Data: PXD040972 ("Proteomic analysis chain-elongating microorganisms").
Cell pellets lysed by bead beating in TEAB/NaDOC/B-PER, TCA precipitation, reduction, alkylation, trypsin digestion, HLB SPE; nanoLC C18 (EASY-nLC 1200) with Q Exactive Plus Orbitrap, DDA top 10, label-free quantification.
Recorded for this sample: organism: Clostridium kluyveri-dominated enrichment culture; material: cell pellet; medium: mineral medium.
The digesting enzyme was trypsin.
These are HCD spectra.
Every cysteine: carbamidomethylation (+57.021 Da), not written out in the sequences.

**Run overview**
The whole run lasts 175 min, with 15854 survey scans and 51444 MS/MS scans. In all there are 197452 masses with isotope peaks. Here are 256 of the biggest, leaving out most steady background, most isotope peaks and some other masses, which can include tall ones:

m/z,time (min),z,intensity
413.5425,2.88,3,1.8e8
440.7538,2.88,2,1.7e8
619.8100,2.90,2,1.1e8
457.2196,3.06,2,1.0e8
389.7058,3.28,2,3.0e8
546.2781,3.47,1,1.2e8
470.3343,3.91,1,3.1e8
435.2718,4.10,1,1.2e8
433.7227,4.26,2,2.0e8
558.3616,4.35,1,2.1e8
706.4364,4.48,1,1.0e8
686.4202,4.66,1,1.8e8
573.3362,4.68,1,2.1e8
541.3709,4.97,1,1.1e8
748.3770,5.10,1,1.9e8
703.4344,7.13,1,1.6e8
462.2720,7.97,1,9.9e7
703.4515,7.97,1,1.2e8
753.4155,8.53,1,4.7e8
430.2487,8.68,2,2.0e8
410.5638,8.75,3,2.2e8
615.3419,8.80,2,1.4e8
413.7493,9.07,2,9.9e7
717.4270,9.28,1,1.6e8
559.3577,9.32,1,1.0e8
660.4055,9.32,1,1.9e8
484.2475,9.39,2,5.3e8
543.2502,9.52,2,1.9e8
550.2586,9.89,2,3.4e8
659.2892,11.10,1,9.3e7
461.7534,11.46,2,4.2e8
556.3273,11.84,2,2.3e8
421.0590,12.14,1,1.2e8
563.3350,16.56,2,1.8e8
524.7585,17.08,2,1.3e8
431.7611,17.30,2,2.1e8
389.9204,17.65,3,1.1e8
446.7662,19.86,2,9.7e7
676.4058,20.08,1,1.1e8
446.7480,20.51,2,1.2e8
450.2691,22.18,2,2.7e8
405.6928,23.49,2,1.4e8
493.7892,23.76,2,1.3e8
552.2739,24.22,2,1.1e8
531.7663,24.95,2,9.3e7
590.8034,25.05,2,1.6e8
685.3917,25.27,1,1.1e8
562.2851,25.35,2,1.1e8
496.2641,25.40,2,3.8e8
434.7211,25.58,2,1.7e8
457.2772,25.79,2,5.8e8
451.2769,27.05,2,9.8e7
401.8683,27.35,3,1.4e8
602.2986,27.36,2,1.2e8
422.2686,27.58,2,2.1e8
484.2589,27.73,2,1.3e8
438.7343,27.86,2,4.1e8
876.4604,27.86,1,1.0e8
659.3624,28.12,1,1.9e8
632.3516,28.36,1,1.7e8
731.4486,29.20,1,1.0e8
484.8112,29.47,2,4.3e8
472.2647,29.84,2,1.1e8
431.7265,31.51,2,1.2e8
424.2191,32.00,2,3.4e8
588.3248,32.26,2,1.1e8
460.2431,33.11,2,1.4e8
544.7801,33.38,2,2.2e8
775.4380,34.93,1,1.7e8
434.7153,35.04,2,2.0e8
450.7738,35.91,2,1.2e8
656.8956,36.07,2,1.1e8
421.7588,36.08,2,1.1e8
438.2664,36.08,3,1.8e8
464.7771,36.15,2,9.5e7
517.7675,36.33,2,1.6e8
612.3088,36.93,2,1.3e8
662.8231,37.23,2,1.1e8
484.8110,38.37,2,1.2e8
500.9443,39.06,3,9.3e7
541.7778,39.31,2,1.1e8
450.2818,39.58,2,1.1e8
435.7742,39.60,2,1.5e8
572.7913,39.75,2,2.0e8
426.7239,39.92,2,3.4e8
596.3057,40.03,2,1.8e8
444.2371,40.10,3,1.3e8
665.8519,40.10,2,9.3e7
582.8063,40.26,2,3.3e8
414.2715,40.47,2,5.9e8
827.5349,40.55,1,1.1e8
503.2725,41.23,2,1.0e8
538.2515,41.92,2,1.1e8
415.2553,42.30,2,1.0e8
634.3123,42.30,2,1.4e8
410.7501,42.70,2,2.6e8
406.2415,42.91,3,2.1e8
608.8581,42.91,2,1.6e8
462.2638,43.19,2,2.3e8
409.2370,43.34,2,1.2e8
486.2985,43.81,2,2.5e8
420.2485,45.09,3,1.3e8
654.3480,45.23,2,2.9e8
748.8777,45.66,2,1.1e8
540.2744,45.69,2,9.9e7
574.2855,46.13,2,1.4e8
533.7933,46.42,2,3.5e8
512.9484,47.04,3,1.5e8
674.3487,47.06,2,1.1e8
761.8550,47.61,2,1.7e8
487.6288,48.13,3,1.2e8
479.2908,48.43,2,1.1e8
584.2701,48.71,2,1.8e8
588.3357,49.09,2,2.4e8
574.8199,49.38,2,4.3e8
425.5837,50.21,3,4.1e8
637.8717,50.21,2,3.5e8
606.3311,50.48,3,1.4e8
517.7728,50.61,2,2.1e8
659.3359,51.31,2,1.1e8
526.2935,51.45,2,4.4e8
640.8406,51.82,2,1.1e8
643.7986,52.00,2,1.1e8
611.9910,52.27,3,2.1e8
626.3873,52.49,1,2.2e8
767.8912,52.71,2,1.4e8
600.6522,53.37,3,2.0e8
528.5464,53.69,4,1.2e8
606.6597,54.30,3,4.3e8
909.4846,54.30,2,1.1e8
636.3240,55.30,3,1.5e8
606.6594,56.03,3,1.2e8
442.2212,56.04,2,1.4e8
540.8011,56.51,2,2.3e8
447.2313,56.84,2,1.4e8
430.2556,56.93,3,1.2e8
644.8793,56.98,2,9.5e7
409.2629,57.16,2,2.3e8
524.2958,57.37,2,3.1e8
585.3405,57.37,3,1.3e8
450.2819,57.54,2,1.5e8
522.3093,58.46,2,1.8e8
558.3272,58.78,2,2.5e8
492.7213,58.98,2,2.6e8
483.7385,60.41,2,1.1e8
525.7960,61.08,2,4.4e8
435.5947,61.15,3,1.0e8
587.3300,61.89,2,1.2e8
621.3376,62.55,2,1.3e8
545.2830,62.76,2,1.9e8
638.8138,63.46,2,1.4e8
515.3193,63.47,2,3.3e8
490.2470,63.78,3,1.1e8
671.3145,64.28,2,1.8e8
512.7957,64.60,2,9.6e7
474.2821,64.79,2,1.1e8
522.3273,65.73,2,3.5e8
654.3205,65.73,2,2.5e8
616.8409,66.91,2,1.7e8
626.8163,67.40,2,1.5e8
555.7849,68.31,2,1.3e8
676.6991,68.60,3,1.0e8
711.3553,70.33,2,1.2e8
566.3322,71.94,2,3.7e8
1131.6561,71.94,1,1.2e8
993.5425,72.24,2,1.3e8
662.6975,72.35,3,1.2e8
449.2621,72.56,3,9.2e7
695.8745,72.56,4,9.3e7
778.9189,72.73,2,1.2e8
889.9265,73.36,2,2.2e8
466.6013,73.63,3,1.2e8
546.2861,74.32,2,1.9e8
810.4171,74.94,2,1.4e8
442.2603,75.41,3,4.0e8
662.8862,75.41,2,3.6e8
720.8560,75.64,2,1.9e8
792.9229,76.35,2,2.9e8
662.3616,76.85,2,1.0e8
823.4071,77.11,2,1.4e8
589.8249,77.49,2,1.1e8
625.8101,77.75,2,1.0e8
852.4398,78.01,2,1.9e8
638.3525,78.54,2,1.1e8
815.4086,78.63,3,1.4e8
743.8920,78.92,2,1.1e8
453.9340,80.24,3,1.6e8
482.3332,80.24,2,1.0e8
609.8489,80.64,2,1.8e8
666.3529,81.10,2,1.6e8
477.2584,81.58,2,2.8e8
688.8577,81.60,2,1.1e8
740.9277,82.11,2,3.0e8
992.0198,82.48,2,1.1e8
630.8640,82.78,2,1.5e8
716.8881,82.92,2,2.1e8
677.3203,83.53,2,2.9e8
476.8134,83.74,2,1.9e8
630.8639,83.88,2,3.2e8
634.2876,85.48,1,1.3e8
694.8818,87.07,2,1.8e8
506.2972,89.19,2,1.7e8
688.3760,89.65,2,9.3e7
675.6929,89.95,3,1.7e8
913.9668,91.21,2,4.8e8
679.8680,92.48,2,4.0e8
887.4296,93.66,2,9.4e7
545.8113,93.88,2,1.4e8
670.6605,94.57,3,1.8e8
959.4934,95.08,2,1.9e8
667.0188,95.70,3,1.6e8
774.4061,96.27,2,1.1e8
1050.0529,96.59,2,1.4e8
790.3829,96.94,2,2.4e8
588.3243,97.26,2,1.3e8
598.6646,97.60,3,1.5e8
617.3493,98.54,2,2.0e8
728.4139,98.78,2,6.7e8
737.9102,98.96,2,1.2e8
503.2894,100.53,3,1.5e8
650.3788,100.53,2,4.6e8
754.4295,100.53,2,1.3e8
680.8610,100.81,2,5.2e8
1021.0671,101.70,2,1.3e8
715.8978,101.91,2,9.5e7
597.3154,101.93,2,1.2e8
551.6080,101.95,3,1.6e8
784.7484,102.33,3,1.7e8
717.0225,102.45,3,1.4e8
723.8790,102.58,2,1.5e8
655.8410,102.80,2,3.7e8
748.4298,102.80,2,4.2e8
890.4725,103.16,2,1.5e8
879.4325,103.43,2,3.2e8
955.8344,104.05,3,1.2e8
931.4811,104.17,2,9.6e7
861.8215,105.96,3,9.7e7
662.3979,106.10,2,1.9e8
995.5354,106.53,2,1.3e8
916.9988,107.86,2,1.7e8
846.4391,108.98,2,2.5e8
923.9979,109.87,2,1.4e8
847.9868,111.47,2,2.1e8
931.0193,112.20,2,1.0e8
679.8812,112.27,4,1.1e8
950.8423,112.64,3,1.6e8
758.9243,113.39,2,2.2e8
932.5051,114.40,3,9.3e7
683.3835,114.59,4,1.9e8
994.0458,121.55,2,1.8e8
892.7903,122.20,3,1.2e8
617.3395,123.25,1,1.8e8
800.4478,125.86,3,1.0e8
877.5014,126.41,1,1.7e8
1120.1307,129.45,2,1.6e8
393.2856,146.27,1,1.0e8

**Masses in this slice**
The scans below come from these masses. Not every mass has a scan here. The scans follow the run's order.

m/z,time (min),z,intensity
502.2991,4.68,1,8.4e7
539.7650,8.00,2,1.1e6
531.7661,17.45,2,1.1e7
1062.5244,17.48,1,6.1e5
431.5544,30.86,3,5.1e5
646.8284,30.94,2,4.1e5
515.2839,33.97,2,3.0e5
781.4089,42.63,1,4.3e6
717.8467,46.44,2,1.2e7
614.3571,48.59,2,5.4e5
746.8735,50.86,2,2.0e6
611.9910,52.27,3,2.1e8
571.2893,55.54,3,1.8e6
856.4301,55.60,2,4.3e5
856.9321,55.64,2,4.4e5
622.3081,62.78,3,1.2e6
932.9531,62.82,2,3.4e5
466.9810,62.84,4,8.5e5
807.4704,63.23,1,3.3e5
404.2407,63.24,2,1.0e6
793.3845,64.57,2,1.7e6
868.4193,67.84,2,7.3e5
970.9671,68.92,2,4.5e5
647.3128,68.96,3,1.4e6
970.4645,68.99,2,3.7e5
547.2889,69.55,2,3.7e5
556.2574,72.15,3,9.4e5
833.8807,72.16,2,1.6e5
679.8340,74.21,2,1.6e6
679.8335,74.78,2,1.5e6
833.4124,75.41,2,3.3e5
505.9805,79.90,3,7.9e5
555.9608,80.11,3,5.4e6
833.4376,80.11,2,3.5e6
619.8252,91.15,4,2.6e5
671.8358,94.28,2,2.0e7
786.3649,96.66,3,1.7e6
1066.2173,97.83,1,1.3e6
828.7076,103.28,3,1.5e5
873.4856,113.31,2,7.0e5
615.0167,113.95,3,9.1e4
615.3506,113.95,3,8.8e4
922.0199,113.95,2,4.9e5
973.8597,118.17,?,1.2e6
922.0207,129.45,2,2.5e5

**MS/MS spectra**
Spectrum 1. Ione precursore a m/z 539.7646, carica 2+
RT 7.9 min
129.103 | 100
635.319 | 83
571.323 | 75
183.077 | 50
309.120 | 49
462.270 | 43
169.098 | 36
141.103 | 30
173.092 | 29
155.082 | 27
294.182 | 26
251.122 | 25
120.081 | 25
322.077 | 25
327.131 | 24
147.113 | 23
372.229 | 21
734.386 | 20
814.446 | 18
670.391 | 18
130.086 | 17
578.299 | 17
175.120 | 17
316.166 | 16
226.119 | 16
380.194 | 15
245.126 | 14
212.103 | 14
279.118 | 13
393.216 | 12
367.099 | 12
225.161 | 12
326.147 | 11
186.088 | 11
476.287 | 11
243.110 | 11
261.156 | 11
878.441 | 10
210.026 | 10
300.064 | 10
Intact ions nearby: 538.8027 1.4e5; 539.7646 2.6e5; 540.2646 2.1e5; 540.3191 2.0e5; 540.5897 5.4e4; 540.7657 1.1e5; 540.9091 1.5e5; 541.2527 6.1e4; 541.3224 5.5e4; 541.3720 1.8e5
Ions assigned: y1-H2O = 129.103 | y6 = 635.319 | y6-CH4SO = 571.323 | b2-H2O = 183.077 | a2 = 173.092 | b4-H2O = 327.131 | y1 = 147.113 | y7 = 734.386 | y9-CH4SO = 814.446 | y7-CH4SO = 670.391 | y1-NH3 = 130.086 | y5 = 578.299 | y3 = 393.216 | internal-GGQ = 243.110 | y9 = 878.441
Best match: EAGSVGGQM[Oxidation]VK 0.99

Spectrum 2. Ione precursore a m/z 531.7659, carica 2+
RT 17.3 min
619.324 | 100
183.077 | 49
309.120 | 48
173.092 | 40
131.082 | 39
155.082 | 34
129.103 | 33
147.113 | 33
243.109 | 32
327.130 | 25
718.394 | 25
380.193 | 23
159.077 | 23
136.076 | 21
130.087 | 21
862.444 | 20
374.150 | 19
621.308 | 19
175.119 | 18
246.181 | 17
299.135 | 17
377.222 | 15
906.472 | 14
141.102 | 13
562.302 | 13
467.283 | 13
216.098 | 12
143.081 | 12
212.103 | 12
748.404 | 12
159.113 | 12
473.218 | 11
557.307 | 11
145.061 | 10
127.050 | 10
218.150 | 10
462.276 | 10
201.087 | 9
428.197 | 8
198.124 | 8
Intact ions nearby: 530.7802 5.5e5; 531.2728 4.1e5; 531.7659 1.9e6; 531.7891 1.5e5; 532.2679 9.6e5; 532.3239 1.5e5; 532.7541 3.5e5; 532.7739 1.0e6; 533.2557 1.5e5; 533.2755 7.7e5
Compared with scan 1, this peptide measures about 16.00 Da lighter. The peaks in common include that scan's y1. Shifted by that mass: that scan's y3 to 377.222, y5 to 562.302, y6 to 619.324, y7 to 718.394, y9 to 862.444.
Ions assigned: y6 = 619.324 | b2-H2O = 183.077 | a2 = 173.092 | y1-H2O = 129.103 | y1 = 147.113 | internal-GGQ = 243.109 | b4-H2O = 327.130 | y7 = 718.394 | y1-NH3 = 130.087 | y9 = 862.444 | internal-GGQM = 374.150 | y2 = 246.181 | y3 = 377.222 | y5 = 562.302 | internal-AGS = 216.098 | internal-GS = 145.061 | internal-GS-H2O = 127.050 | b2 = 201.087
Best match: EAGSVGGQMVK 0.99

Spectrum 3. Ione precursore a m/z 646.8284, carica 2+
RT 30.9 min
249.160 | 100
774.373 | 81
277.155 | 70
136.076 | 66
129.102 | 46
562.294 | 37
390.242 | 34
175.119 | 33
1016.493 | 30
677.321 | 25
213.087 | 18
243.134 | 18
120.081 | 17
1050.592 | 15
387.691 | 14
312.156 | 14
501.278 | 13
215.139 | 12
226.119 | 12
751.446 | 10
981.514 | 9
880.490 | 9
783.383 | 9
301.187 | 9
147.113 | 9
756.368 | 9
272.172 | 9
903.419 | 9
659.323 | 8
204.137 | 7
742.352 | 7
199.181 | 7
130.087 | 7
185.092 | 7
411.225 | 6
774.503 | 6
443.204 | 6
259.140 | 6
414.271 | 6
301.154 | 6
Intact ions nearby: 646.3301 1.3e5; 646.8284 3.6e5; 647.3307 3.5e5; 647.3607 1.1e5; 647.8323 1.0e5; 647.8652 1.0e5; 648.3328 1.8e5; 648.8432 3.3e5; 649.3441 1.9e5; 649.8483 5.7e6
Ions assigned: a2 = 249.160 | y7 = 774.373 | b2 = 277.155 | imm Y = 136.076 | y5 = 562.294 | b3 = 390.242 | y1 = 175.119 | y9 = 1016.493 | y6 = 677.321 | internal-PN[Deamidated] = 213.087 | internal-LE = 243.134 | y7^2 = 387.691 | b4-H2O = 501.278 | internal-LE-CO = 215.139 | y7-H2O = 756.368 | b8 = 903.419 | internal-PN[Deamidated]-CO = 185.092 | y8-H2O^2 = 443.204
Best match: YILEPN[Deamidated]GDSKR 0.99

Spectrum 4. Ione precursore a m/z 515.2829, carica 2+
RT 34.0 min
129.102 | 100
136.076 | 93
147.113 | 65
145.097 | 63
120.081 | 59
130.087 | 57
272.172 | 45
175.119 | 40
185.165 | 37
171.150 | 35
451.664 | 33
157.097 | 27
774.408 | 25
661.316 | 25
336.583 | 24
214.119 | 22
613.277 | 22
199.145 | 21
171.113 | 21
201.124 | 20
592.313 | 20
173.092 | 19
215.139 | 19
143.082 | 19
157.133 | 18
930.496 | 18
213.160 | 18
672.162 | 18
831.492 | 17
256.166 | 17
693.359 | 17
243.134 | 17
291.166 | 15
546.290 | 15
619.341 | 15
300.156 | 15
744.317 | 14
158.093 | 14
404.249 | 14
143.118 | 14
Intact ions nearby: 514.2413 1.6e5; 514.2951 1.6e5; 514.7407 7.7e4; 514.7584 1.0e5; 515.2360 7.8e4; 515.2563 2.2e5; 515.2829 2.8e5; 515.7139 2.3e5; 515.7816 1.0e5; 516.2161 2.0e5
Ions assigned: a2 = 129.102 | y1 = 147.113 | y1-NH3 = 130.087 | b2 = 157.097 | y7 = 774.408 | y6 = 661.316 | y9 = 930.496 | b3 = 256.166 | y5 = 546.290 | internal-IDA = 300.156
Best match: VGVIDANVDK 0.99

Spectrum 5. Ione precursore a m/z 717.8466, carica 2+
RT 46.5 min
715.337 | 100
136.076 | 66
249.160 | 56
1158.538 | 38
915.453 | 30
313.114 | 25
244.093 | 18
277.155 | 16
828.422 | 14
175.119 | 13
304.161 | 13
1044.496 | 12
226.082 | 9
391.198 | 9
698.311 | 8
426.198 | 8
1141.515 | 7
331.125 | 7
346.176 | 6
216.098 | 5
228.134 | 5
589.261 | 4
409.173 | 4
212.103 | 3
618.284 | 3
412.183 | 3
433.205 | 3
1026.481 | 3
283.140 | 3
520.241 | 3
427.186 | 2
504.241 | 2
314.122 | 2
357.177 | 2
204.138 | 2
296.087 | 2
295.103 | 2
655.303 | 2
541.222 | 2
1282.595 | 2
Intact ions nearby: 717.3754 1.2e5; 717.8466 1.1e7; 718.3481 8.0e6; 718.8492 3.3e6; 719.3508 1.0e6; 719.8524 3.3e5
Ions assigned: y6 = 715.337 | imm Y = 136.076 | a2 = 249.160 | y10 = 1158.538 | y8 = 915.453 | internal-NES-H2O = 313.114 | internal-NE = 244.093 | b2 = 277.155 | y7 = 828.422 | y1 = 175.119 | y2 = 304.161 | y9 = 1044.496 | internal-NE-H2O = 226.082 | b3 = 391.198 | y6-NH3 = 698.311 | y10-NH3 = 1141.515 | internal-NES = 331.125 | internal-NE-CO = 216.098 | internal-IN = 228.134 | b5-H2O = 589.261 | internal-PN = 212.103 | y5 = 618.284 | internal-PNAE = 412.183 | y3 = 433.205 | y9-H2O = 1026.481 | internal-PNA = 283.140 | b4 = 520.241 | y4 = 504.241 | internal-INE = 357.177 | internal-PNAEE = 541.222
Best match: YINESIPNAEER 0.99

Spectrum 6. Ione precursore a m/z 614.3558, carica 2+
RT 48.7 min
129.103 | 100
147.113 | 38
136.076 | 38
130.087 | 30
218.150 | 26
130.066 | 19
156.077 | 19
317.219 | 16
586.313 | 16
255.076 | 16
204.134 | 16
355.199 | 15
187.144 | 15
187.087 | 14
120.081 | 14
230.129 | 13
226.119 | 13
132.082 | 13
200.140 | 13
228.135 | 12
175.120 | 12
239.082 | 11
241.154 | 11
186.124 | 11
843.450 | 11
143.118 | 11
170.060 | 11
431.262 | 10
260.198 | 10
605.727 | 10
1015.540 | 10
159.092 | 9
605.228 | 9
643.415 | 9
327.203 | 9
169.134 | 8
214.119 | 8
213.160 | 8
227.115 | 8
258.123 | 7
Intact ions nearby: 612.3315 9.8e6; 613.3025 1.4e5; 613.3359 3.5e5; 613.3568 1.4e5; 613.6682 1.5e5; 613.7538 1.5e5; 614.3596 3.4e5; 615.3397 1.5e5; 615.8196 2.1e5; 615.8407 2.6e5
Ions assigned: y1-H2O = 129.103 | y1 = 147.113 | y1-NH3 = 130.087 | y3 = 317.219 | y2 = 204.134 | b2-H2O = 226.119 | y2-H2O = 186.124 | y4 = 431.262 | y6 = 643.415 | internal-LVN = 327.203
Best match: DKNNILVNLGK 0.99

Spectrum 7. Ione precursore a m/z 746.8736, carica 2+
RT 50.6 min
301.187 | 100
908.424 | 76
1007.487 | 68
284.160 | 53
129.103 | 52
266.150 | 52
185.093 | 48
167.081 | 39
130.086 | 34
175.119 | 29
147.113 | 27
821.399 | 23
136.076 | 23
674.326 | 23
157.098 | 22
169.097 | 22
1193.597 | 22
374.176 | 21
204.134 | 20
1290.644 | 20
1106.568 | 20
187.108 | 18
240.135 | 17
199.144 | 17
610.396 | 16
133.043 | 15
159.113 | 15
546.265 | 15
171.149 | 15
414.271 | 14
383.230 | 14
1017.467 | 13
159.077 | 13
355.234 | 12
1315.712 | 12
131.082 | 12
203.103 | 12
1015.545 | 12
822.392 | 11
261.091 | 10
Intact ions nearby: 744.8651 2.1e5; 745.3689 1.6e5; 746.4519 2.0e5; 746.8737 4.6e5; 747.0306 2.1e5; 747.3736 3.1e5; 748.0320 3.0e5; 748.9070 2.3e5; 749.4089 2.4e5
Ions assigned: y8 = 908.424 | y9 = 1007.487 | internal-PSV = 284.160 | internal-PSV-H2O = 266.150 | b2-H2O = 185.093 | y1 = 175.119 | y7 = 821.399 | y6 = 674.326 | y11 = 1193.597 | y12 = 1290.644 | y10 = 1106.568 | y5 = 546.265 | internal-PSVV = 383.230 | b2 = 203.103
Best match: TTPSVVSFQANGER 0.99

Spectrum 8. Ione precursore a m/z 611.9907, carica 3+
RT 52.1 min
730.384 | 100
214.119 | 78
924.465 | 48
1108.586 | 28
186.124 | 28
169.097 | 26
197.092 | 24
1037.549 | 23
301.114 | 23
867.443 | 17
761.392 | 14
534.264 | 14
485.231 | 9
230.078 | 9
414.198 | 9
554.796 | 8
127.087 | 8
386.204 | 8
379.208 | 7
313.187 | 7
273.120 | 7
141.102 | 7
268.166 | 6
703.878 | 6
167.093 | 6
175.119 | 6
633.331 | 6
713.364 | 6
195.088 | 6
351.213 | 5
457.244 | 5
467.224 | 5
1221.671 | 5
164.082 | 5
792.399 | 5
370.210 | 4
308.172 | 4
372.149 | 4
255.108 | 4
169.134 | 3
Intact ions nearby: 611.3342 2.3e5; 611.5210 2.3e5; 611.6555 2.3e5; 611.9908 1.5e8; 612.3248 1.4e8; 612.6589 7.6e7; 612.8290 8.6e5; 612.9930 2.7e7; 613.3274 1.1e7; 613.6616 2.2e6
Ions assigned: none made
Best match: unidentified

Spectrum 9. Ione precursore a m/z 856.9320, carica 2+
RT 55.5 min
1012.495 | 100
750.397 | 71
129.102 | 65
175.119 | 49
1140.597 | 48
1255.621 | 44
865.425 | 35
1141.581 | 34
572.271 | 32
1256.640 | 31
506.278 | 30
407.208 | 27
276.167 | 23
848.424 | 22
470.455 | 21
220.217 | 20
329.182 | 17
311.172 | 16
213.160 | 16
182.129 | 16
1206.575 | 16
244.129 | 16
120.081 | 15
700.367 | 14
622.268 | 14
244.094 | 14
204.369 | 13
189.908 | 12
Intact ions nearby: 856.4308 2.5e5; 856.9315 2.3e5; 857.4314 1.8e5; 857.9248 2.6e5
Ions assigned: y8 = 1012.495 | y6 = 750.397 | y1 = 175.119 | y9 = 1140.597 | y10 = 1255.621 | y7 = 865.425 | b5 = 572.271 | y4 = 506.278 | y3 = 407.208 | y2 = 276.167 | b3 = 329.182 | b3-H2O = 311.172 | internal-IV = 213.160 | b2-H2O = 182.129 | b10 = 1206.575 | internal-DK = 244.129 | imm F = 120.081 | b6 = 700.367 | internal-QD = 244.094
Best match: KAEQDKFDMIVMTR selected as M+1 0.99

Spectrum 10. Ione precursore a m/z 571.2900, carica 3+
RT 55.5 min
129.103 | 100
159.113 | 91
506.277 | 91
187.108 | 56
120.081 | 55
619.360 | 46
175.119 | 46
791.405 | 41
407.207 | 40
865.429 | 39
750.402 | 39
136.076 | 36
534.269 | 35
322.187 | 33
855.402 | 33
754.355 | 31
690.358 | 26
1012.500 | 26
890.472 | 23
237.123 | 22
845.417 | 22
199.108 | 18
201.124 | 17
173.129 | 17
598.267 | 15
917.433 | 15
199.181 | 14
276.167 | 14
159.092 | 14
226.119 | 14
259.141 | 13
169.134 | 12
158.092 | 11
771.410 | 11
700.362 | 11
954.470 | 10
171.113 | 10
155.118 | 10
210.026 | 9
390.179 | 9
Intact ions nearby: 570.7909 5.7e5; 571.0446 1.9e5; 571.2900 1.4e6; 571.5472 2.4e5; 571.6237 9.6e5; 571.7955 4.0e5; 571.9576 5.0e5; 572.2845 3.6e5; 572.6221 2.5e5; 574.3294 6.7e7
Ions assigned: y4 = 506.277 | imm F = 120.081 | y5 = 619.360 | y1 = 175.119 | y3 = 407.207 | y7 = 865.429 | y6 = 750.402 | y8 = 1012.500 | y2 = 276.167 | y2-NH3 = 259.141 | y1-NH3 = 158.092 | b6 = 700.362 | y3-NH3 = 390.179
Best match: KAEQDKFDMIVMTR 0.99

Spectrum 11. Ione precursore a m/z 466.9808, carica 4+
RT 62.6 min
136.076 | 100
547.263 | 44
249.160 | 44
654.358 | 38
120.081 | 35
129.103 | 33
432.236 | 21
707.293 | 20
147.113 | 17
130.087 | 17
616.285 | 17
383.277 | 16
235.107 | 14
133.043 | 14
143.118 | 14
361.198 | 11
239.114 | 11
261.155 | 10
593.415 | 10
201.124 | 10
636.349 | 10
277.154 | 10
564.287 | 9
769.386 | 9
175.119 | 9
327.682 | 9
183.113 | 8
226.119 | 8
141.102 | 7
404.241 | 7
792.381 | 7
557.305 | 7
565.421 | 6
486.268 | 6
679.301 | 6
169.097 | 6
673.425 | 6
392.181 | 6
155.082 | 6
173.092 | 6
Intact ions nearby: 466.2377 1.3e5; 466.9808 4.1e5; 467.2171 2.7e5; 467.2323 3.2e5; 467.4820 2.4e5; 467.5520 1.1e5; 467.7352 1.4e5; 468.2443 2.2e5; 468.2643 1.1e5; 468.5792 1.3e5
Ions assigned: imm Y = 136.076 | b5 = 547.263 | internal-IY-CO = 249.160 | y6 = 654.358 | imm F = 120.081 | y1-H2O = 129.103 | b4 = 432.236 | b6 = 707.293 | y1 = 147.113 | y1-NH3 = 130.087 | imm C(cam) = 133.043 | b3 = 361.198 | internal-TH = 239.114 | y6-H2O = 636.349 | internal-IY = 277.154 | y7 = 769.386 | y6^2 = 327.682 | internal-PA-CO = 141.102 | a4 = 404.241 | y5 = 557.305 | y4 = 486.268 | a6 = 679.301 | internal-PA = 169.097 | internal-YLD = 392.181 | internal-AT-H2O = 155.082 | internal-AT = 173.092
Best match: RGFADCIYLDPATHTK 0.99

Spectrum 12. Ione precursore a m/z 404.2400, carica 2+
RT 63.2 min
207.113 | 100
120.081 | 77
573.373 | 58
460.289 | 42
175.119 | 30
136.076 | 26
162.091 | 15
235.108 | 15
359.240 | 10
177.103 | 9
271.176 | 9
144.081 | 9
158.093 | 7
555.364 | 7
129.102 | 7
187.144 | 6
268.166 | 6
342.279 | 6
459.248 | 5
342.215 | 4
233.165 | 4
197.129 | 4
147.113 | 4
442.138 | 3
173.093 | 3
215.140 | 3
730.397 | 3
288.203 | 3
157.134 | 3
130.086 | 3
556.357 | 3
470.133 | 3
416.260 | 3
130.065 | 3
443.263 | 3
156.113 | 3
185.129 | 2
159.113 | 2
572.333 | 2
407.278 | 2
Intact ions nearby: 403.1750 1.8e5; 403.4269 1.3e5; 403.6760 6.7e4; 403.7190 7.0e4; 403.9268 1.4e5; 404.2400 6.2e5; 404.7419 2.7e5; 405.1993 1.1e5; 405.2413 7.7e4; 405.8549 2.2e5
Ions assigned: a2 = 207.113 | imm F = 120.081 | y5 = 573.373 | y4 = 460.289 | y1 = 175.119 | b2 = 235.108 | y3 = 359.240 | y2-NH3 = 271.176 | y1-NH3 = 158.093 | y5-H2O = 555.364 | internal-LT-CO = 187.144 | y3-NH3 = 342.215 | internal-LT-H2O = 197.129 | internal-TA = 173.093 | internal-LT = 215.140 | y2 = 288.203 | internal-AL-CO = 157.134 | y4-NH3 = 443.263 | internal-AL = 185.129
Best match: SFLTALR 0.99

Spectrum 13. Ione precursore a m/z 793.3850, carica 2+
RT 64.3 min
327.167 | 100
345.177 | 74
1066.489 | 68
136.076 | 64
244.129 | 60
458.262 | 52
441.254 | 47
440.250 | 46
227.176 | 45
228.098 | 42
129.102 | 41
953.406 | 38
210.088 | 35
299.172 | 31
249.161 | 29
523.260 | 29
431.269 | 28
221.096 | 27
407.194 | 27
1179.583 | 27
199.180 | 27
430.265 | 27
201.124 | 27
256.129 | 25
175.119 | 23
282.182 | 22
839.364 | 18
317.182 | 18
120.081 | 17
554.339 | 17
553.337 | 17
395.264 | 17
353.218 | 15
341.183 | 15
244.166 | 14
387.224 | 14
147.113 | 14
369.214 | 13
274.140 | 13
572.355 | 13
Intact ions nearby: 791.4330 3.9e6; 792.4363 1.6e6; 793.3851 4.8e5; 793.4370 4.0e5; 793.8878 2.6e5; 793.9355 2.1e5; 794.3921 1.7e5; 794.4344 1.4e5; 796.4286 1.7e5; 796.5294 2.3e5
Ions assigned: y9 = 1066.489 | imm Y = 136.076 | b3 = 244.129 | y8 = 953.406 | y4 = 523.260 | b4 = 407.194 | y10 = 1179.583 | y1 = 175.119 | y7 = 839.364
Best match: SGVYILNNSDAYNR 0.99

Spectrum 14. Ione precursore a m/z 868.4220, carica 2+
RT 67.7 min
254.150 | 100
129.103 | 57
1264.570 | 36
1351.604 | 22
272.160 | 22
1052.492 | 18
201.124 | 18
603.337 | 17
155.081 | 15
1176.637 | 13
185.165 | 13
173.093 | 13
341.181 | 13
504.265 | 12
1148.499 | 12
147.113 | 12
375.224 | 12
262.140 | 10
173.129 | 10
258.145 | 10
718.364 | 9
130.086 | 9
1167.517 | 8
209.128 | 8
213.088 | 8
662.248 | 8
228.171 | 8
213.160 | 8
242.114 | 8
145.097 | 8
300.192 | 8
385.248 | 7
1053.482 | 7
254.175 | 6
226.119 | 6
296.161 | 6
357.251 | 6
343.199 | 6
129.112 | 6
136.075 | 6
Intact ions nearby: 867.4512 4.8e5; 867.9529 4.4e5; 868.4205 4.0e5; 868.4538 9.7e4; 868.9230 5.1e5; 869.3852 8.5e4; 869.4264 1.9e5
Ions assigned: b3-H2O = 254.150 | y1-H2O = 129.103 | y11 = 1264.570 | y12 = 1351.604 | b3 = 272.160 | y9 = 1052.492 | internal-TV = 201.124 | y5 = 603.337 | b2-H2O = 155.081 | internal-VI-CO = 185.165 | b2 = 173.093 | y4 = 504.265 | y1 = 147.113 | y3 = 375.224 | internal-TV-CO = 173.129 | y2-H2O = 258.145 | y6 = 718.364 | y1-NH3 = 130.086 | y10 = 1167.517 | internal-PD = 213.088 | internal-VI = 213.160 | a2 = 145.097 | internal-VIS = 300.192 | b4 = 385.248 | a4 = 357.251 | imm Y = 136.075
Best match: ATVISPDGNYDVEVEK 0.99

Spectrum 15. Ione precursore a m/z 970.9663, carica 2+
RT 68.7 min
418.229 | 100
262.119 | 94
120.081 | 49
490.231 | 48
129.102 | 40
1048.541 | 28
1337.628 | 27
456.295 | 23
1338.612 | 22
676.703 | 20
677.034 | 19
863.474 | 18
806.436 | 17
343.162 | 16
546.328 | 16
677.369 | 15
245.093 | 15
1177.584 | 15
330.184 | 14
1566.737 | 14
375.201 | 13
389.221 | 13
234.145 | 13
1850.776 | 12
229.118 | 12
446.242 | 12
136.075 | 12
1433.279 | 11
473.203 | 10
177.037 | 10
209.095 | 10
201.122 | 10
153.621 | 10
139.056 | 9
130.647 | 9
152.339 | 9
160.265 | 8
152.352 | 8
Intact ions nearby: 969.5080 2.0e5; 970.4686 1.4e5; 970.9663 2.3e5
Ions assigned: y4 = 418.229 | b2 = 262.119 | imm F = 120.081 | b4 = 490.231 | y1-H2O = 129.102 | y10 = 1048.541 | y12 = 1337.628 | y7 = 806.436 | internal-NID = 343.162 | y5 = 546.328 | b2-NH3 = 245.093 | y11 = 1177.584 | b3 = 375.201 | internal-PYK = 389.221 | y2 = 234.145 | internal-ID = 229.118 | internal-GPYK = 446.242 | imm Y = 136.075 | b4-NH3 = 473.203 | internal-ID-CO = 201.122
Best match: FNIDICEGQGPYKPSSK selected as M+1 0.99

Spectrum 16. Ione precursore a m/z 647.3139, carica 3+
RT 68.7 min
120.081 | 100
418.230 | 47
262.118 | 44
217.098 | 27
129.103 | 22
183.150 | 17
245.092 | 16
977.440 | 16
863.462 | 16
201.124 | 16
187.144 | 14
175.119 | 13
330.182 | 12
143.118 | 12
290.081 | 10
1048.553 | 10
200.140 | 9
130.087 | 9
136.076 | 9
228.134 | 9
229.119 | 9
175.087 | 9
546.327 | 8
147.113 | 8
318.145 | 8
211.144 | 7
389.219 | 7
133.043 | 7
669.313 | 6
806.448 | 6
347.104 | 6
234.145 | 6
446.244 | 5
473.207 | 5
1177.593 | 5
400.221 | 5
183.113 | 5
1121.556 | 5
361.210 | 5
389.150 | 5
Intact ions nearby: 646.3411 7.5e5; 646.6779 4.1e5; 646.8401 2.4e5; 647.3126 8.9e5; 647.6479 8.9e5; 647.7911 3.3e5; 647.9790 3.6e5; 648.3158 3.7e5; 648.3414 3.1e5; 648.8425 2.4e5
Ions assigned: imm F = 120.081 | y4 = 418.230 | b2 = 262.118 | y1-H2O = 129.103 | b2-NH3 = 245.092 | y8 = 863.462 | internal-ID-CO = 201.124 | internal-CE = 290.081 | y10 = 1048.553 | internal-NI-CO = 200.140 | y1-NH3 = 130.087 | imm Y = 136.076 | internal-NI = 228.134 | internal-ID = 229.119 | y5 = 546.327 | y1 = 147.113 | internal-GPY = 318.145 | internal-PYK = 389.219 | imm C(cam) = 133.043 | y12^2 = 669.313 | y7 = 806.448 | internal-CEG = 347.104 | y2 = 234.145 | internal-GPYK = 446.244 | b4-NH3 = 473.207 | y11 = 1177.593 | y4-H2O = 400.221 | internal-DIC = 389.150
Best match: FNIDICEGQGPYKPSSK 0.99

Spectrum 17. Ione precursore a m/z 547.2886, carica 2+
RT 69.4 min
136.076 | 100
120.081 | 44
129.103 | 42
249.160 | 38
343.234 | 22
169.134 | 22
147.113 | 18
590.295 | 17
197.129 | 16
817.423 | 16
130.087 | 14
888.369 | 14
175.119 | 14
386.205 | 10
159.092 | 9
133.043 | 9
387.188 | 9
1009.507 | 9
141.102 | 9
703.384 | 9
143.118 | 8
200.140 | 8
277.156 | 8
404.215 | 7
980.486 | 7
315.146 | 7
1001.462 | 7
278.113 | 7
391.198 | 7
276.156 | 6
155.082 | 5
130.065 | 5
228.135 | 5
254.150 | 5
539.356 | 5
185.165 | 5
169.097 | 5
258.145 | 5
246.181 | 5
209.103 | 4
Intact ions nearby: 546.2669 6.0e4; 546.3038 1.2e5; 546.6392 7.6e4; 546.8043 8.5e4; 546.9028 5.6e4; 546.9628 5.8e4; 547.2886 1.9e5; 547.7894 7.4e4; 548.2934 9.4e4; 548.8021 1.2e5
Ions assigned: imm Y = 136.076 | y1-H2O = 129.103 | a2 = 249.160 | y1 = 147.113 | y4 = 590.295 | y6 = 817.423 | y1-NH3 = 130.087 | y3-H2O = 386.205 | imm W = 159.092 | y3-NH3 = 387.188 | y5 = 703.384 | internal-NI-CO = 200.140 | b2 = 277.156 | y3 = 404.215 | y7 = 980.486 | internal-WQ = 315.146 | internal-YN = 278.113 | b3 = 391.198 | y2 = 276.156 | internal-NI = 228.135 | y2-H2O = 258.145
Best match: LYNIWQEK 0.99

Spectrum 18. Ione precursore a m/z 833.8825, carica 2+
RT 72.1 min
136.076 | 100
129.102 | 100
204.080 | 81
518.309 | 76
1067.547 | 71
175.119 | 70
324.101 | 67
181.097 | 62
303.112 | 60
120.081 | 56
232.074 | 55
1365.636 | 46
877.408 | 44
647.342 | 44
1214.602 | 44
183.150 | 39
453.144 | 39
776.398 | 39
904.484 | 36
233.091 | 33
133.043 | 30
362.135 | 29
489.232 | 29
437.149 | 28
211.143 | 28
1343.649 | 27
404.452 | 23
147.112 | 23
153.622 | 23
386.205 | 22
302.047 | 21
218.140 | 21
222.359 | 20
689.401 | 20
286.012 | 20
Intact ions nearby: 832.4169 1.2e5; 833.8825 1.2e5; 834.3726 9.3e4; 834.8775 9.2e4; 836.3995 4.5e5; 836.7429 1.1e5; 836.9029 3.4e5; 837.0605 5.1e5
Ions assigned: imm Y = 136.076 | y4 = 518.309 | y8 = 1067.547 | y1 = 175.119 | b2 = 324.101 | imm F = 120.081 | y5 = 647.342 | y9 = 1214.602 | b3 = 453.144 | y6 = 776.398 | y7 = 904.484 | imm C(cam) = 133.043 | internal-CEF = 437.149 | y10 = 1343.649
Best match: YCEFYKEEPFVR 0.99

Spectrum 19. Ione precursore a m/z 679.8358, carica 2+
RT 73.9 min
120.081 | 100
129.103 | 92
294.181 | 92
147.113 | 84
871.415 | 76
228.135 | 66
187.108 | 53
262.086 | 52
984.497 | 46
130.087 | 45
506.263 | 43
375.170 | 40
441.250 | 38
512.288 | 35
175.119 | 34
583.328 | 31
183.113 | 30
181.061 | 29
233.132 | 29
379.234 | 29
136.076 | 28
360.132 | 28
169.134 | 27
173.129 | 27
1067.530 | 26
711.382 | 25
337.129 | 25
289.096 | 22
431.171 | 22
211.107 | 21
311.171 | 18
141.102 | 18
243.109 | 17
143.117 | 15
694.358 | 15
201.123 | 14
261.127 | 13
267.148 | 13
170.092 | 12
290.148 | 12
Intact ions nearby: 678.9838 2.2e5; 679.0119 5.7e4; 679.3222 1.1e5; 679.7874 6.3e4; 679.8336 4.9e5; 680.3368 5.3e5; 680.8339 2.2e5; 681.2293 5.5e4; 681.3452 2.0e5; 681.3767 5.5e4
Ions assigned: imm F = 120.081 | y1-H2O = 129.103 | y2 = 294.181 | y1 = 147.113 | y7 = 871.415 | b2 = 228.135 | internal-NM[Oxidation] = 262.086 | y8 = 984.497 | y1-NH3 = 130.087 | b3 = 375.170 | y3 = 441.250 | y4 = 512.288 | y5 = 583.328 | internal-M[Oxidation]I-CO = 233.132 | internal-CQA = 360.132 | y9-CH4SO = 1067.530 | y6 = 711.382 | internal-CQ = 289.096 | internal-CQAA = 431.171 | b2-NH3 = 211.107 | b3-CH4SO = 311.171 | y6-NH3 = 694.358 | internal-M[Oxidation]I = 261.127 | internal-AAF = 290.148
Best match: INM[Oxidation]ICQAAFFK 0.99

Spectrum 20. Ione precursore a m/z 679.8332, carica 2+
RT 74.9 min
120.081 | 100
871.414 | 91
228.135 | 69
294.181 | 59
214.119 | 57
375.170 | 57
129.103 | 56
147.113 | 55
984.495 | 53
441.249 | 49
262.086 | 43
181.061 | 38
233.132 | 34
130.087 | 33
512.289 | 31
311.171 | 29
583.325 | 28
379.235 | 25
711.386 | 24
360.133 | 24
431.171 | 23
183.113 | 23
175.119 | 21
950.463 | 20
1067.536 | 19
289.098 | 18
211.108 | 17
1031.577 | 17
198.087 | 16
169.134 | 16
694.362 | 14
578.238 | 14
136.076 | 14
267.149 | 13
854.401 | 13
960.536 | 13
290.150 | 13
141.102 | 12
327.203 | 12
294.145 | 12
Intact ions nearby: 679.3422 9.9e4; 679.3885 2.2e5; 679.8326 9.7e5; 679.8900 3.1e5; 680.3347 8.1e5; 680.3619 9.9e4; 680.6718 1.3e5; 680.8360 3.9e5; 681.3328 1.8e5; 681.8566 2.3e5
The same precursor as scan 19. Recurring here: scan 19's y1, y2, y3, y4, y5, y6, y7 and y8.
Ions assigned: imm F = 120.081 | y7 = 871.414 | b2 = 228.135 | y2 = 294.181 | b3 = 375.170 | y1-H2O = 129.103 | y1 = 147.113 | y8 = 984.495 | y3 = 441.249 | internal-NM[Oxidation] = 262.086 | y1-NH3 = 130.087 | y4 = 512.289 | b3-CH4SO = 311.171 | y5 = 583.325 | y6 = 711.386 | internal-CQA = 360.133 | internal-CQAA = 431.171 | y9-CH4SO = 1067.536 | internal-CQ = 289.098 | b2-NH3 = 211.108 | y6-NH3 = 694.362 | internal-AAF = 290.150
Best match: INM[Oxidation]ICQAAFFK 0.99

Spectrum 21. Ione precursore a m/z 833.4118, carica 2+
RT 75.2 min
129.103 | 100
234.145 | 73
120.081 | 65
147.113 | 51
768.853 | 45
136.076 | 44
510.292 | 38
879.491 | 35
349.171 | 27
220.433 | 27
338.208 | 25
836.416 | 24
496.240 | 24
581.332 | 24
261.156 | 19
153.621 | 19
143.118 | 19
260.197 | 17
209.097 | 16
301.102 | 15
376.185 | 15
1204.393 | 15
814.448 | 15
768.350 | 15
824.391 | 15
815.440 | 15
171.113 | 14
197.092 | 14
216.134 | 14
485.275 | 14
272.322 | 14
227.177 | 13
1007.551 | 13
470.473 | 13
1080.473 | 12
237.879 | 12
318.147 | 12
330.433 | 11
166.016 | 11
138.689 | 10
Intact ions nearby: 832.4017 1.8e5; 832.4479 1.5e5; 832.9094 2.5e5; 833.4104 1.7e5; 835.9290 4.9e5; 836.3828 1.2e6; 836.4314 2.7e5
Ions assigned: none made
Best match: no reliable match

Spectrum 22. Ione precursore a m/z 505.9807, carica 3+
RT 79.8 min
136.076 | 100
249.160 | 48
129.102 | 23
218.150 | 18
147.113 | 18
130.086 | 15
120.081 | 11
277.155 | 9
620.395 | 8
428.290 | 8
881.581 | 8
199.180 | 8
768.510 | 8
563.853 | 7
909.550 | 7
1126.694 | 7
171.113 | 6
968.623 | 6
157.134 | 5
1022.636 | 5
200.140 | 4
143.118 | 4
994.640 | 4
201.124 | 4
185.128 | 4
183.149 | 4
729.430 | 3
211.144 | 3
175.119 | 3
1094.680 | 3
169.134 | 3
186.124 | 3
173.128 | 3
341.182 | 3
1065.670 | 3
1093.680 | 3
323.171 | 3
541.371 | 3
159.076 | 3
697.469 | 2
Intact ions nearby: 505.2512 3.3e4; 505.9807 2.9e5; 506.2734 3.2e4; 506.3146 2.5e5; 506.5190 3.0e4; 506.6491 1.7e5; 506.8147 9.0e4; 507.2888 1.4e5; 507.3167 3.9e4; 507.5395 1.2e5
Ions assigned: imm Y = 136.076 | a2 = 249.160 | y1-H2O = 129.102 | y2 = 218.150 | y1 = 147.113 | y1-NH3 = 130.086 | b2 = 277.155 | y12^2 = 620.395 | y7 = 768.510 | y11^2 = 563.853 | y11 = 1126.694 | internal-LG = 171.113 | y9 = 968.623 | internal-IA-CO = 157.134 | y2-H2O = 200.140 | internal-LG-CO = 143.118 | y2-NH3 = 201.124 | internal-IA = 185.128 | internal-PL-CO = 183.149 | internal-PL = 211.144 | y5 = 541.371 | internal-GT = 159.076 | y6 = 697.469
Best match: YLLGTSIARPLIAK 0.99

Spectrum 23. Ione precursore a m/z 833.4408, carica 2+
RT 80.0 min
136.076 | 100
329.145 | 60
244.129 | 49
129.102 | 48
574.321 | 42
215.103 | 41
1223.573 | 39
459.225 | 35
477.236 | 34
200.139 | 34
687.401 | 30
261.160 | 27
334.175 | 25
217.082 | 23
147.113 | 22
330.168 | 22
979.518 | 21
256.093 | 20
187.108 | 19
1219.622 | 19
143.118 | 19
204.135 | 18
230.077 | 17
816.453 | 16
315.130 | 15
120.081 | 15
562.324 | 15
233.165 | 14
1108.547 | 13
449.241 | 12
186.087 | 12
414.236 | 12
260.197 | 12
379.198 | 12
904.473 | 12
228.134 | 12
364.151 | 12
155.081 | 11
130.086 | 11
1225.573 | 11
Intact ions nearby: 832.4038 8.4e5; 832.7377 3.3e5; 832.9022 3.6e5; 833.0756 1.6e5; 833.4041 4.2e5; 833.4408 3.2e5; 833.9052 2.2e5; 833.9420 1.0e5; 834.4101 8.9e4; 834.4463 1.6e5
Ions assigned: imm Y = 136.076 | y1-H2O = 129.102 | b3 = 334.175 | y1 = 147.113 | y2-NH3 = 187.108 | y11 = 1219.622 | a2 = 143.118 | y2 = 204.135 | y8 = 904.473 | y1-NH3 = 130.086
Best match: GLYIDSIKDNLTEGK 0.90

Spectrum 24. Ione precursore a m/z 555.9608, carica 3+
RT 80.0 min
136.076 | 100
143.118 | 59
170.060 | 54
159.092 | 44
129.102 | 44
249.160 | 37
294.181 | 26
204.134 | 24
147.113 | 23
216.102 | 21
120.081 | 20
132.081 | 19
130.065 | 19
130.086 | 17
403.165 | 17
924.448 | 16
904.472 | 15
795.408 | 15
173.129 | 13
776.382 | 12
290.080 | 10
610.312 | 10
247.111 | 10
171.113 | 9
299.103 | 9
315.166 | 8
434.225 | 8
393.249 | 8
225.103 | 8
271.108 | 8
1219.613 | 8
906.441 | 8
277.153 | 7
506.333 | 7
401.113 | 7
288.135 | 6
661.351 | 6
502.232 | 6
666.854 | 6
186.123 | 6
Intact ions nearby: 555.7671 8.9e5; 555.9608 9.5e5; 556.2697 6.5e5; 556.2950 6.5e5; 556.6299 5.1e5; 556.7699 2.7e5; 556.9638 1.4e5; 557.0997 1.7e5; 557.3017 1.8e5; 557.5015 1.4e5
The same neutral mass as scan 23, in a different charge state and at about the same time. The peaks in common include that scan's y1, y2, y8 and y11.
Ions assigned: imm Y = 136.076 | a2 = 143.118 | y1-H2O = 129.102 | internal-LY-CO = 249.160 | y2 = 204.134 | y1 = 147.113 | y1-NH3 = 130.086 | y8 = 904.472 | y7 = 776.382 | y11^2 = 610.312 | b2 = 171.113 | y3-H2O = 315.166 | y4 = 434.225 | y11 = 1219.613 | internal-LY = 277.153 | y6 = 661.351 | y12^2 = 666.854 | y2-H2O = 186.123
Best match: GLYIDSIKDNLTEGK 0.99

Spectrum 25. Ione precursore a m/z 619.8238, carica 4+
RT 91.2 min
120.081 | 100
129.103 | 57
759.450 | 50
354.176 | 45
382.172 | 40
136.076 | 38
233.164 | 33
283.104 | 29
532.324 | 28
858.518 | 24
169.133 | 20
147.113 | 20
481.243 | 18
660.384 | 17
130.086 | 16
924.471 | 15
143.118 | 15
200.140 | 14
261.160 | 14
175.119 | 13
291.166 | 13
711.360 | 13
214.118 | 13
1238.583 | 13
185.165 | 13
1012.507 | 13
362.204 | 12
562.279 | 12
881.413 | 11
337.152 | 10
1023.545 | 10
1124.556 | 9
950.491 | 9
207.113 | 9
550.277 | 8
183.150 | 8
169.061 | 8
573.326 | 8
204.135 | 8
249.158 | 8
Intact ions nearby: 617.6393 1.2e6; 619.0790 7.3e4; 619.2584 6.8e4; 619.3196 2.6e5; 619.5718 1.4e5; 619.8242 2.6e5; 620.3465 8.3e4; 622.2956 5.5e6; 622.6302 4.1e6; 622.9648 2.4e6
Ions assigned: imm F = 120.081 | y1-H2O = 129.103 | a2 = 233.164 | y1 = 147.113 | y1-NH3 = 130.086 | b11 = 924.471 | b2 = 261.160 | y3 = 291.166 | b8 = 711.360 | internal-VGG = 214.118 | y12 = 1238.583 | b21-NH3^2 = 1012.507 | y4 = 362.204 | y11^2 = 562.279 | y8 = 881.413 | b12 = 1023.545 | y2 = 204.135
Best match: FIGGHGAAVGGVIVDGGKFDWAASGK selected as M+3 0.90

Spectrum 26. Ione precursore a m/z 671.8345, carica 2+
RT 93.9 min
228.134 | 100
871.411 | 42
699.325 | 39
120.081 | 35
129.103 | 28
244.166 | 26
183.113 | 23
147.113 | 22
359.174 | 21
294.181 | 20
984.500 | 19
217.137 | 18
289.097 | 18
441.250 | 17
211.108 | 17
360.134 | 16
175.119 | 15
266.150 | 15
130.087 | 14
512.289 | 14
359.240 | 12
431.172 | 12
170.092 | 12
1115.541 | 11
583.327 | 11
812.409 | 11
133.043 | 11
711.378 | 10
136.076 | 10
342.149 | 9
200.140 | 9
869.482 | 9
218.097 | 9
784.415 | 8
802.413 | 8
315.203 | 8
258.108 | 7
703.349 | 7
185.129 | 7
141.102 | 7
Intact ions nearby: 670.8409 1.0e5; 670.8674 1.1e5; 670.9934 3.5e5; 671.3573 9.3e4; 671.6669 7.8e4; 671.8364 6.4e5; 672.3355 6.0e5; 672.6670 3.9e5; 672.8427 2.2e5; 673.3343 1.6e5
Relative to scan 20, this peptide measures about 16.00 Da lighter. Shared peaks include scan 20's y1, y2, y3, y4, y5, y6, y7 and y8. Shifted by that mass: scan 20's b3 to 359.174.
Ions assigned: b2 = 228.134 | y7 = 871.411 | imm F = 120.081 | y1-H2O = 129.103 | y1 = 147.113 | b3 = 359.174 | y2 = 294.181 | y8 = 984.500 | internal-CQ = 289.097 | y3 = 441.250 | b2-NH3 = 211.108 | internal-CQA = 360.134 | y1-NH3 = 130.087 | y4 = 512.289 | internal-CQAA = 431.172 | y9 = 1115.541 | y5 = 583.327 | imm C(cam) = 133.043 | y6 = 711.378 | b3-NH3 = 342.149 | a2 = 200.140
Best match: INMICQAAFFK 0.99

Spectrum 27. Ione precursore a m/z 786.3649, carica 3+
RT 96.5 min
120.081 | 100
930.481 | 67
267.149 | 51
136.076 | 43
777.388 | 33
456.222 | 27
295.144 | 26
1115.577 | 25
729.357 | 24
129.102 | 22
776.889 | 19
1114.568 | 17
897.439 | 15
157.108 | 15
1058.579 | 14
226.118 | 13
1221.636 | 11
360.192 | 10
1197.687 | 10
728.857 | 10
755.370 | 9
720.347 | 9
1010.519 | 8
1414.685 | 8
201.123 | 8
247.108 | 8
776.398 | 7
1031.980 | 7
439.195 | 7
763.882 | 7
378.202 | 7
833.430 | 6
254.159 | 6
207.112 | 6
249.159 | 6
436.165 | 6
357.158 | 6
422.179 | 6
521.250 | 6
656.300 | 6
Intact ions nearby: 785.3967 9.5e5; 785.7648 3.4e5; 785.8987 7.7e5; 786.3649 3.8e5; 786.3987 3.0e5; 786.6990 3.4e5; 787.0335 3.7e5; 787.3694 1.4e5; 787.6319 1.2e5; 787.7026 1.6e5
Ions assigned: imm F = 120.081 | y9 = 930.481 | a2 = 267.149 | imm Y = 136.076 | b2 = 295.144 | y1-H2O = 157.108 | y10 = 1058.579 | internal-PGA = 226.118 | y11 = 1221.636 | y18^2 = 1031.980 | internal-FQY = 439.195 | y8 = 833.430 | internal-CFQ = 436.165 | y3 = 422.179 | y4 = 521.250
Best match: FFYAGDCFQYKPGAAIVSCR 0.90

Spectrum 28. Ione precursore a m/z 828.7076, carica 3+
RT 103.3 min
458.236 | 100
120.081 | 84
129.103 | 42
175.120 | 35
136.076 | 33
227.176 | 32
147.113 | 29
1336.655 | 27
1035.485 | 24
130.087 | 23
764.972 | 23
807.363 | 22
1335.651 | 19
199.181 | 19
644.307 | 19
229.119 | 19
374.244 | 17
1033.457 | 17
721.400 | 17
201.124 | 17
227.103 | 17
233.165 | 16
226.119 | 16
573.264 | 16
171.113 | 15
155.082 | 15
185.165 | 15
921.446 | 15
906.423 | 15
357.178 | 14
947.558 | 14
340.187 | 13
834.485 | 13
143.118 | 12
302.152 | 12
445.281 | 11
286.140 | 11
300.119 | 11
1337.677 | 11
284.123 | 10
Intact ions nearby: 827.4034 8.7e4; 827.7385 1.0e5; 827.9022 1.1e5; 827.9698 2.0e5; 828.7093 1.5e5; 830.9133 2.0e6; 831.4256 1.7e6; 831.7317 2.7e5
Ions assigned: y4 = 458.236 | y1 = 175.120 | imm Y = 136.076 | y9 = 1035.485 | y7 = 807.363 | y6 = 644.307 | b9 = 1033.457 | y5 = 573.264 | y8 = 906.423 | internal-ADP = 284.123
Best match: KGEETIEDMTDTVEVYADPADR 0.90

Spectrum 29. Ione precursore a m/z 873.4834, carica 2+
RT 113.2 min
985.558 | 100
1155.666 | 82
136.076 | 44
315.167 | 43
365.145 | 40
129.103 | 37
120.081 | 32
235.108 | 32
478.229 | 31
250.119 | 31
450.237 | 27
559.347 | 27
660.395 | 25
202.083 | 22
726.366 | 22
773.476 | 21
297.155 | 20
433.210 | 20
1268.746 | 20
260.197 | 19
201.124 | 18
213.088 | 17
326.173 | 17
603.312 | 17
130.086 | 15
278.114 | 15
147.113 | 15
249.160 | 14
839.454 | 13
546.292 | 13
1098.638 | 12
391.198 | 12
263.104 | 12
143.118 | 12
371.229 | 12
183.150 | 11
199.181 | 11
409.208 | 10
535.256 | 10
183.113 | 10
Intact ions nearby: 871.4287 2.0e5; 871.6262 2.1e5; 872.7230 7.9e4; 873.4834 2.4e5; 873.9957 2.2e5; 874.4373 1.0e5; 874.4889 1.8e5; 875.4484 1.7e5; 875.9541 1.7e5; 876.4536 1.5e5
Ions assigned: y9 = 985.558 | y11 = 1155.666 | imm Y = 136.076 | b3 = 315.167 | internal-SNY = 365.145 | y1-H2O = 129.103 | b4 = 478.229 | internal-NY-CO = 250.119 | a4 = 450.237 | y5 = 559.347 | y6 = 660.395 | internal-SN = 202.083 | y7 = 773.476 | b3-H2O = 297.155 | y12 = 1268.746 | y2 = 260.197 | b2 = 201.124 | internal-PD = 213.088 | internal-LPD = 326.173 | y1-NH3 = 130.086 | internal-NY = 278.114 | y1 = 147.113 | y10 = 1098.638 | internal-NYI = 391.198 | y3-H2O = 371.229 | b2-H2O = 183.113
Best match: ISNYIGLPDITGLELK 0.90

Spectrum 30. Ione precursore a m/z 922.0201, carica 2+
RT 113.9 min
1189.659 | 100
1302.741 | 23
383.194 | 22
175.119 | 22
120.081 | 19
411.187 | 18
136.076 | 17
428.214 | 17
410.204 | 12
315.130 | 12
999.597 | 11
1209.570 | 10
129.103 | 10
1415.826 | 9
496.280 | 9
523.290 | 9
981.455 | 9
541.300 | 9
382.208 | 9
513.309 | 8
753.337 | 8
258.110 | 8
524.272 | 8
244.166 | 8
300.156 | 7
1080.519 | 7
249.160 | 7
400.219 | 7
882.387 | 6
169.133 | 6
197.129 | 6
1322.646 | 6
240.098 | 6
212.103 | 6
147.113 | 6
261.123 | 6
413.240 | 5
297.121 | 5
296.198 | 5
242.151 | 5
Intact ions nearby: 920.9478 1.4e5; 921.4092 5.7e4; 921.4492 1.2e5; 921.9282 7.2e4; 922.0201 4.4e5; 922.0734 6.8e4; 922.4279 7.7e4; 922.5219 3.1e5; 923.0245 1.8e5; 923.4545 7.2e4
Ions assigned: y10 = 1189.659 | y11 = 1302.741 | y1 = 175.119 | b4-NH3 = 411.187 | imm Y = 136.076 | b4 = 428.214 | b4-H2O = 410.204 | b3 = 315.130 | y12 = 1415.826 | b5-H2O = 523.290 | b5 = 541.300 | b2 = 258.110 | b5-NH3 = 524.272 | internal-EGL = 300.156 | a4 = 400.219 | internal-PV-CO = 169.133 | internal-PV = 197.129 | b2-H2O = 240.098 | internal-EGLI = 413.240 | b3-H2O = 297.121 | internal-PVV = 296.198
Best match: QEGLIIPVVITVYQDR 0.90

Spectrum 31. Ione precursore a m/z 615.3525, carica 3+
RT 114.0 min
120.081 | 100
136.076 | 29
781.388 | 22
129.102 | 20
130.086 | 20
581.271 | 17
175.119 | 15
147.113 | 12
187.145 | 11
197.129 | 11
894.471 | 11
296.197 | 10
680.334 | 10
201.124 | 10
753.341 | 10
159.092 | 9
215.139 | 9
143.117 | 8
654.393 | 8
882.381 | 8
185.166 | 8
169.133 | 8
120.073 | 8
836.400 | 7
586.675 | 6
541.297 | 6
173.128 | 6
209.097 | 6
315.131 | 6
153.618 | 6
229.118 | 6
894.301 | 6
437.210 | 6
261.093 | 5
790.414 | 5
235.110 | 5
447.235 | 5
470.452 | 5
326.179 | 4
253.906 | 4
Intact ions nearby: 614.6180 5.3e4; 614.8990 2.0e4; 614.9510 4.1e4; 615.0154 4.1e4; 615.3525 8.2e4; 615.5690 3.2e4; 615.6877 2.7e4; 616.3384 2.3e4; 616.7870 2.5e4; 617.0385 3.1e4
Ions assigned: imm Y = 136.076 | y6 = 781.388 | y4 = 581.271 | y1 = 175.119 | y7 = 894.471 | internal-PVV = 296.197 | y5 = 680.334 | b6 = 654.393 | b5 = 541.297 | b3 = 315.131
Best match: QEGLIIPVVITVYQDR selected as M+1 0.99

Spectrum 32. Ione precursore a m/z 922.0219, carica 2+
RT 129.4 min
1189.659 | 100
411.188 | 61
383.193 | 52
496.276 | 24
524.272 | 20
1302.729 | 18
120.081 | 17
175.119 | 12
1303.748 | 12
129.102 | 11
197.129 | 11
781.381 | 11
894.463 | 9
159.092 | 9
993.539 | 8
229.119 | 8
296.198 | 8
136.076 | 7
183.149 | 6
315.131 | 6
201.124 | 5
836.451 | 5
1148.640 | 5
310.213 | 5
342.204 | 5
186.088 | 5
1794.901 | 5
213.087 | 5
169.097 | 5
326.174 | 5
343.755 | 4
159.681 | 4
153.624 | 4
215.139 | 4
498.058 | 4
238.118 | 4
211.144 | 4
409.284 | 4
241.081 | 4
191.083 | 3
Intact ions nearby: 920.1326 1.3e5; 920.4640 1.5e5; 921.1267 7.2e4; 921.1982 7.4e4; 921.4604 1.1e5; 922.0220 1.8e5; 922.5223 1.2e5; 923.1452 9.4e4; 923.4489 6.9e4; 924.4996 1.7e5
The same precursor as scan 30, but 15 min later. Recurring here: that scan's b3, y1, y10 and y11.
Ions assigned: y10 = 1189.659 | b4-NH3 = 411.188 | b5-NH3 = 524.272 | y11 = 1302.729 | y1 = 175.119 | internal-PV = 197.129 | y6 = 781.381 | y7 = 894.463 | y8 = 993.539 | internal-PVV = 296.198 | imm Y = 136.076 | internal-IP-CO = 183.149 | b3 = 315.131 | internal-TV = 201.124 | internal-IPV = 310.213 | internal-IT = 215.139 | internal-IP = 211.144 | internal-IPVV = 409.284 | b2-NH3 = 241.081
Best match: QEGLIIPVVITVYQDR 0.90

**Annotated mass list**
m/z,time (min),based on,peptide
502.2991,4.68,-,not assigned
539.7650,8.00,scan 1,EAGSVGGQM[Oxidation]VK
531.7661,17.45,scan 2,EAGSVGGQMVK
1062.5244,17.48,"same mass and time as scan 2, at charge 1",EAGSVGGQMVK
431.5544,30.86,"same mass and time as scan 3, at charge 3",YILEPN[Deamidated]GDSKR
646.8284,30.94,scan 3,YILEPN[Deamidated]GDSKR
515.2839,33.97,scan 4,VGVIDANVDK
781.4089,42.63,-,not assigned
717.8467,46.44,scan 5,YINESIPNAEER
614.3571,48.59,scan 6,DKNNILVNLGK
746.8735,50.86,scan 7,TTPSVVSFQANGER
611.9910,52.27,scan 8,not assigned
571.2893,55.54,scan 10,KAEQDKFDMIVMTR
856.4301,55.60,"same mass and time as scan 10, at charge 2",KAEQDKFDMIVMTR
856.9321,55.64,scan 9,KAEQDKFDMIVMTR selected as M+1
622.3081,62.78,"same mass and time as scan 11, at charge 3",RGFADCIYLDPATHTK
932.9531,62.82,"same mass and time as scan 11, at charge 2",RGFADCIYLDPATHTK
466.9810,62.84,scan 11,RGFADCIYLDPATHTK
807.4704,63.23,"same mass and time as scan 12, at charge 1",SFLTALR
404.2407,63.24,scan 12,SFLTALR
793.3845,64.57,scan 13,SGVYILNNSDAYNR
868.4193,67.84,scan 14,ATVISPDGNYDVEVEK
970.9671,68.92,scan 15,FNIDICEGQGPYKPSSK selected as M+1
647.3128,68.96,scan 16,FNIDICEGQGPYKPSSK
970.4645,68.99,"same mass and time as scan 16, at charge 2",FNIDICEGQGPYKPSSK
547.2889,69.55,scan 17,LYNIWQEK
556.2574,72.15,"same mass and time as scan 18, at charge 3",YCEFYKEEPFVR
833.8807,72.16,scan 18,YCEFYKEEPFVR
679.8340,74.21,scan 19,INM[Oxidation]ICQAAFFK
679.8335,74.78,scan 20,INM[Oxidation]ICQAAFFK
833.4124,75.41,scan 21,not assigned
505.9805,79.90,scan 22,YLLGTSIARPLIAK
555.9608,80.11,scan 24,GLYIDSIKDNLTEGK
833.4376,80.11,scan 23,GLYIDSIKDNLTEGK
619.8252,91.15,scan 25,FIGGHGAAVGGVIVDGGKFDWAASGK selected as M+3
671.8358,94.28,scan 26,INMICQAAFFK
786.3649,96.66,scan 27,FFYAGDCFQYKPGAAIVSCR
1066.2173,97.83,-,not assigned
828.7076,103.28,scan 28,KGEETIEDMTDTVEVYADPADR
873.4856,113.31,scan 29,ISNYIGLPDITGLELK
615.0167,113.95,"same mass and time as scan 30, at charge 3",QEGLIIPVVITVYQDR
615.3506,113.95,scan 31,QEGLIIPVVITVYQDR selected as M+1
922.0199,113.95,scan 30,QEGLIIPVVITVYQDR
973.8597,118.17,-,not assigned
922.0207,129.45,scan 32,QEGLIIPVVITVYQDR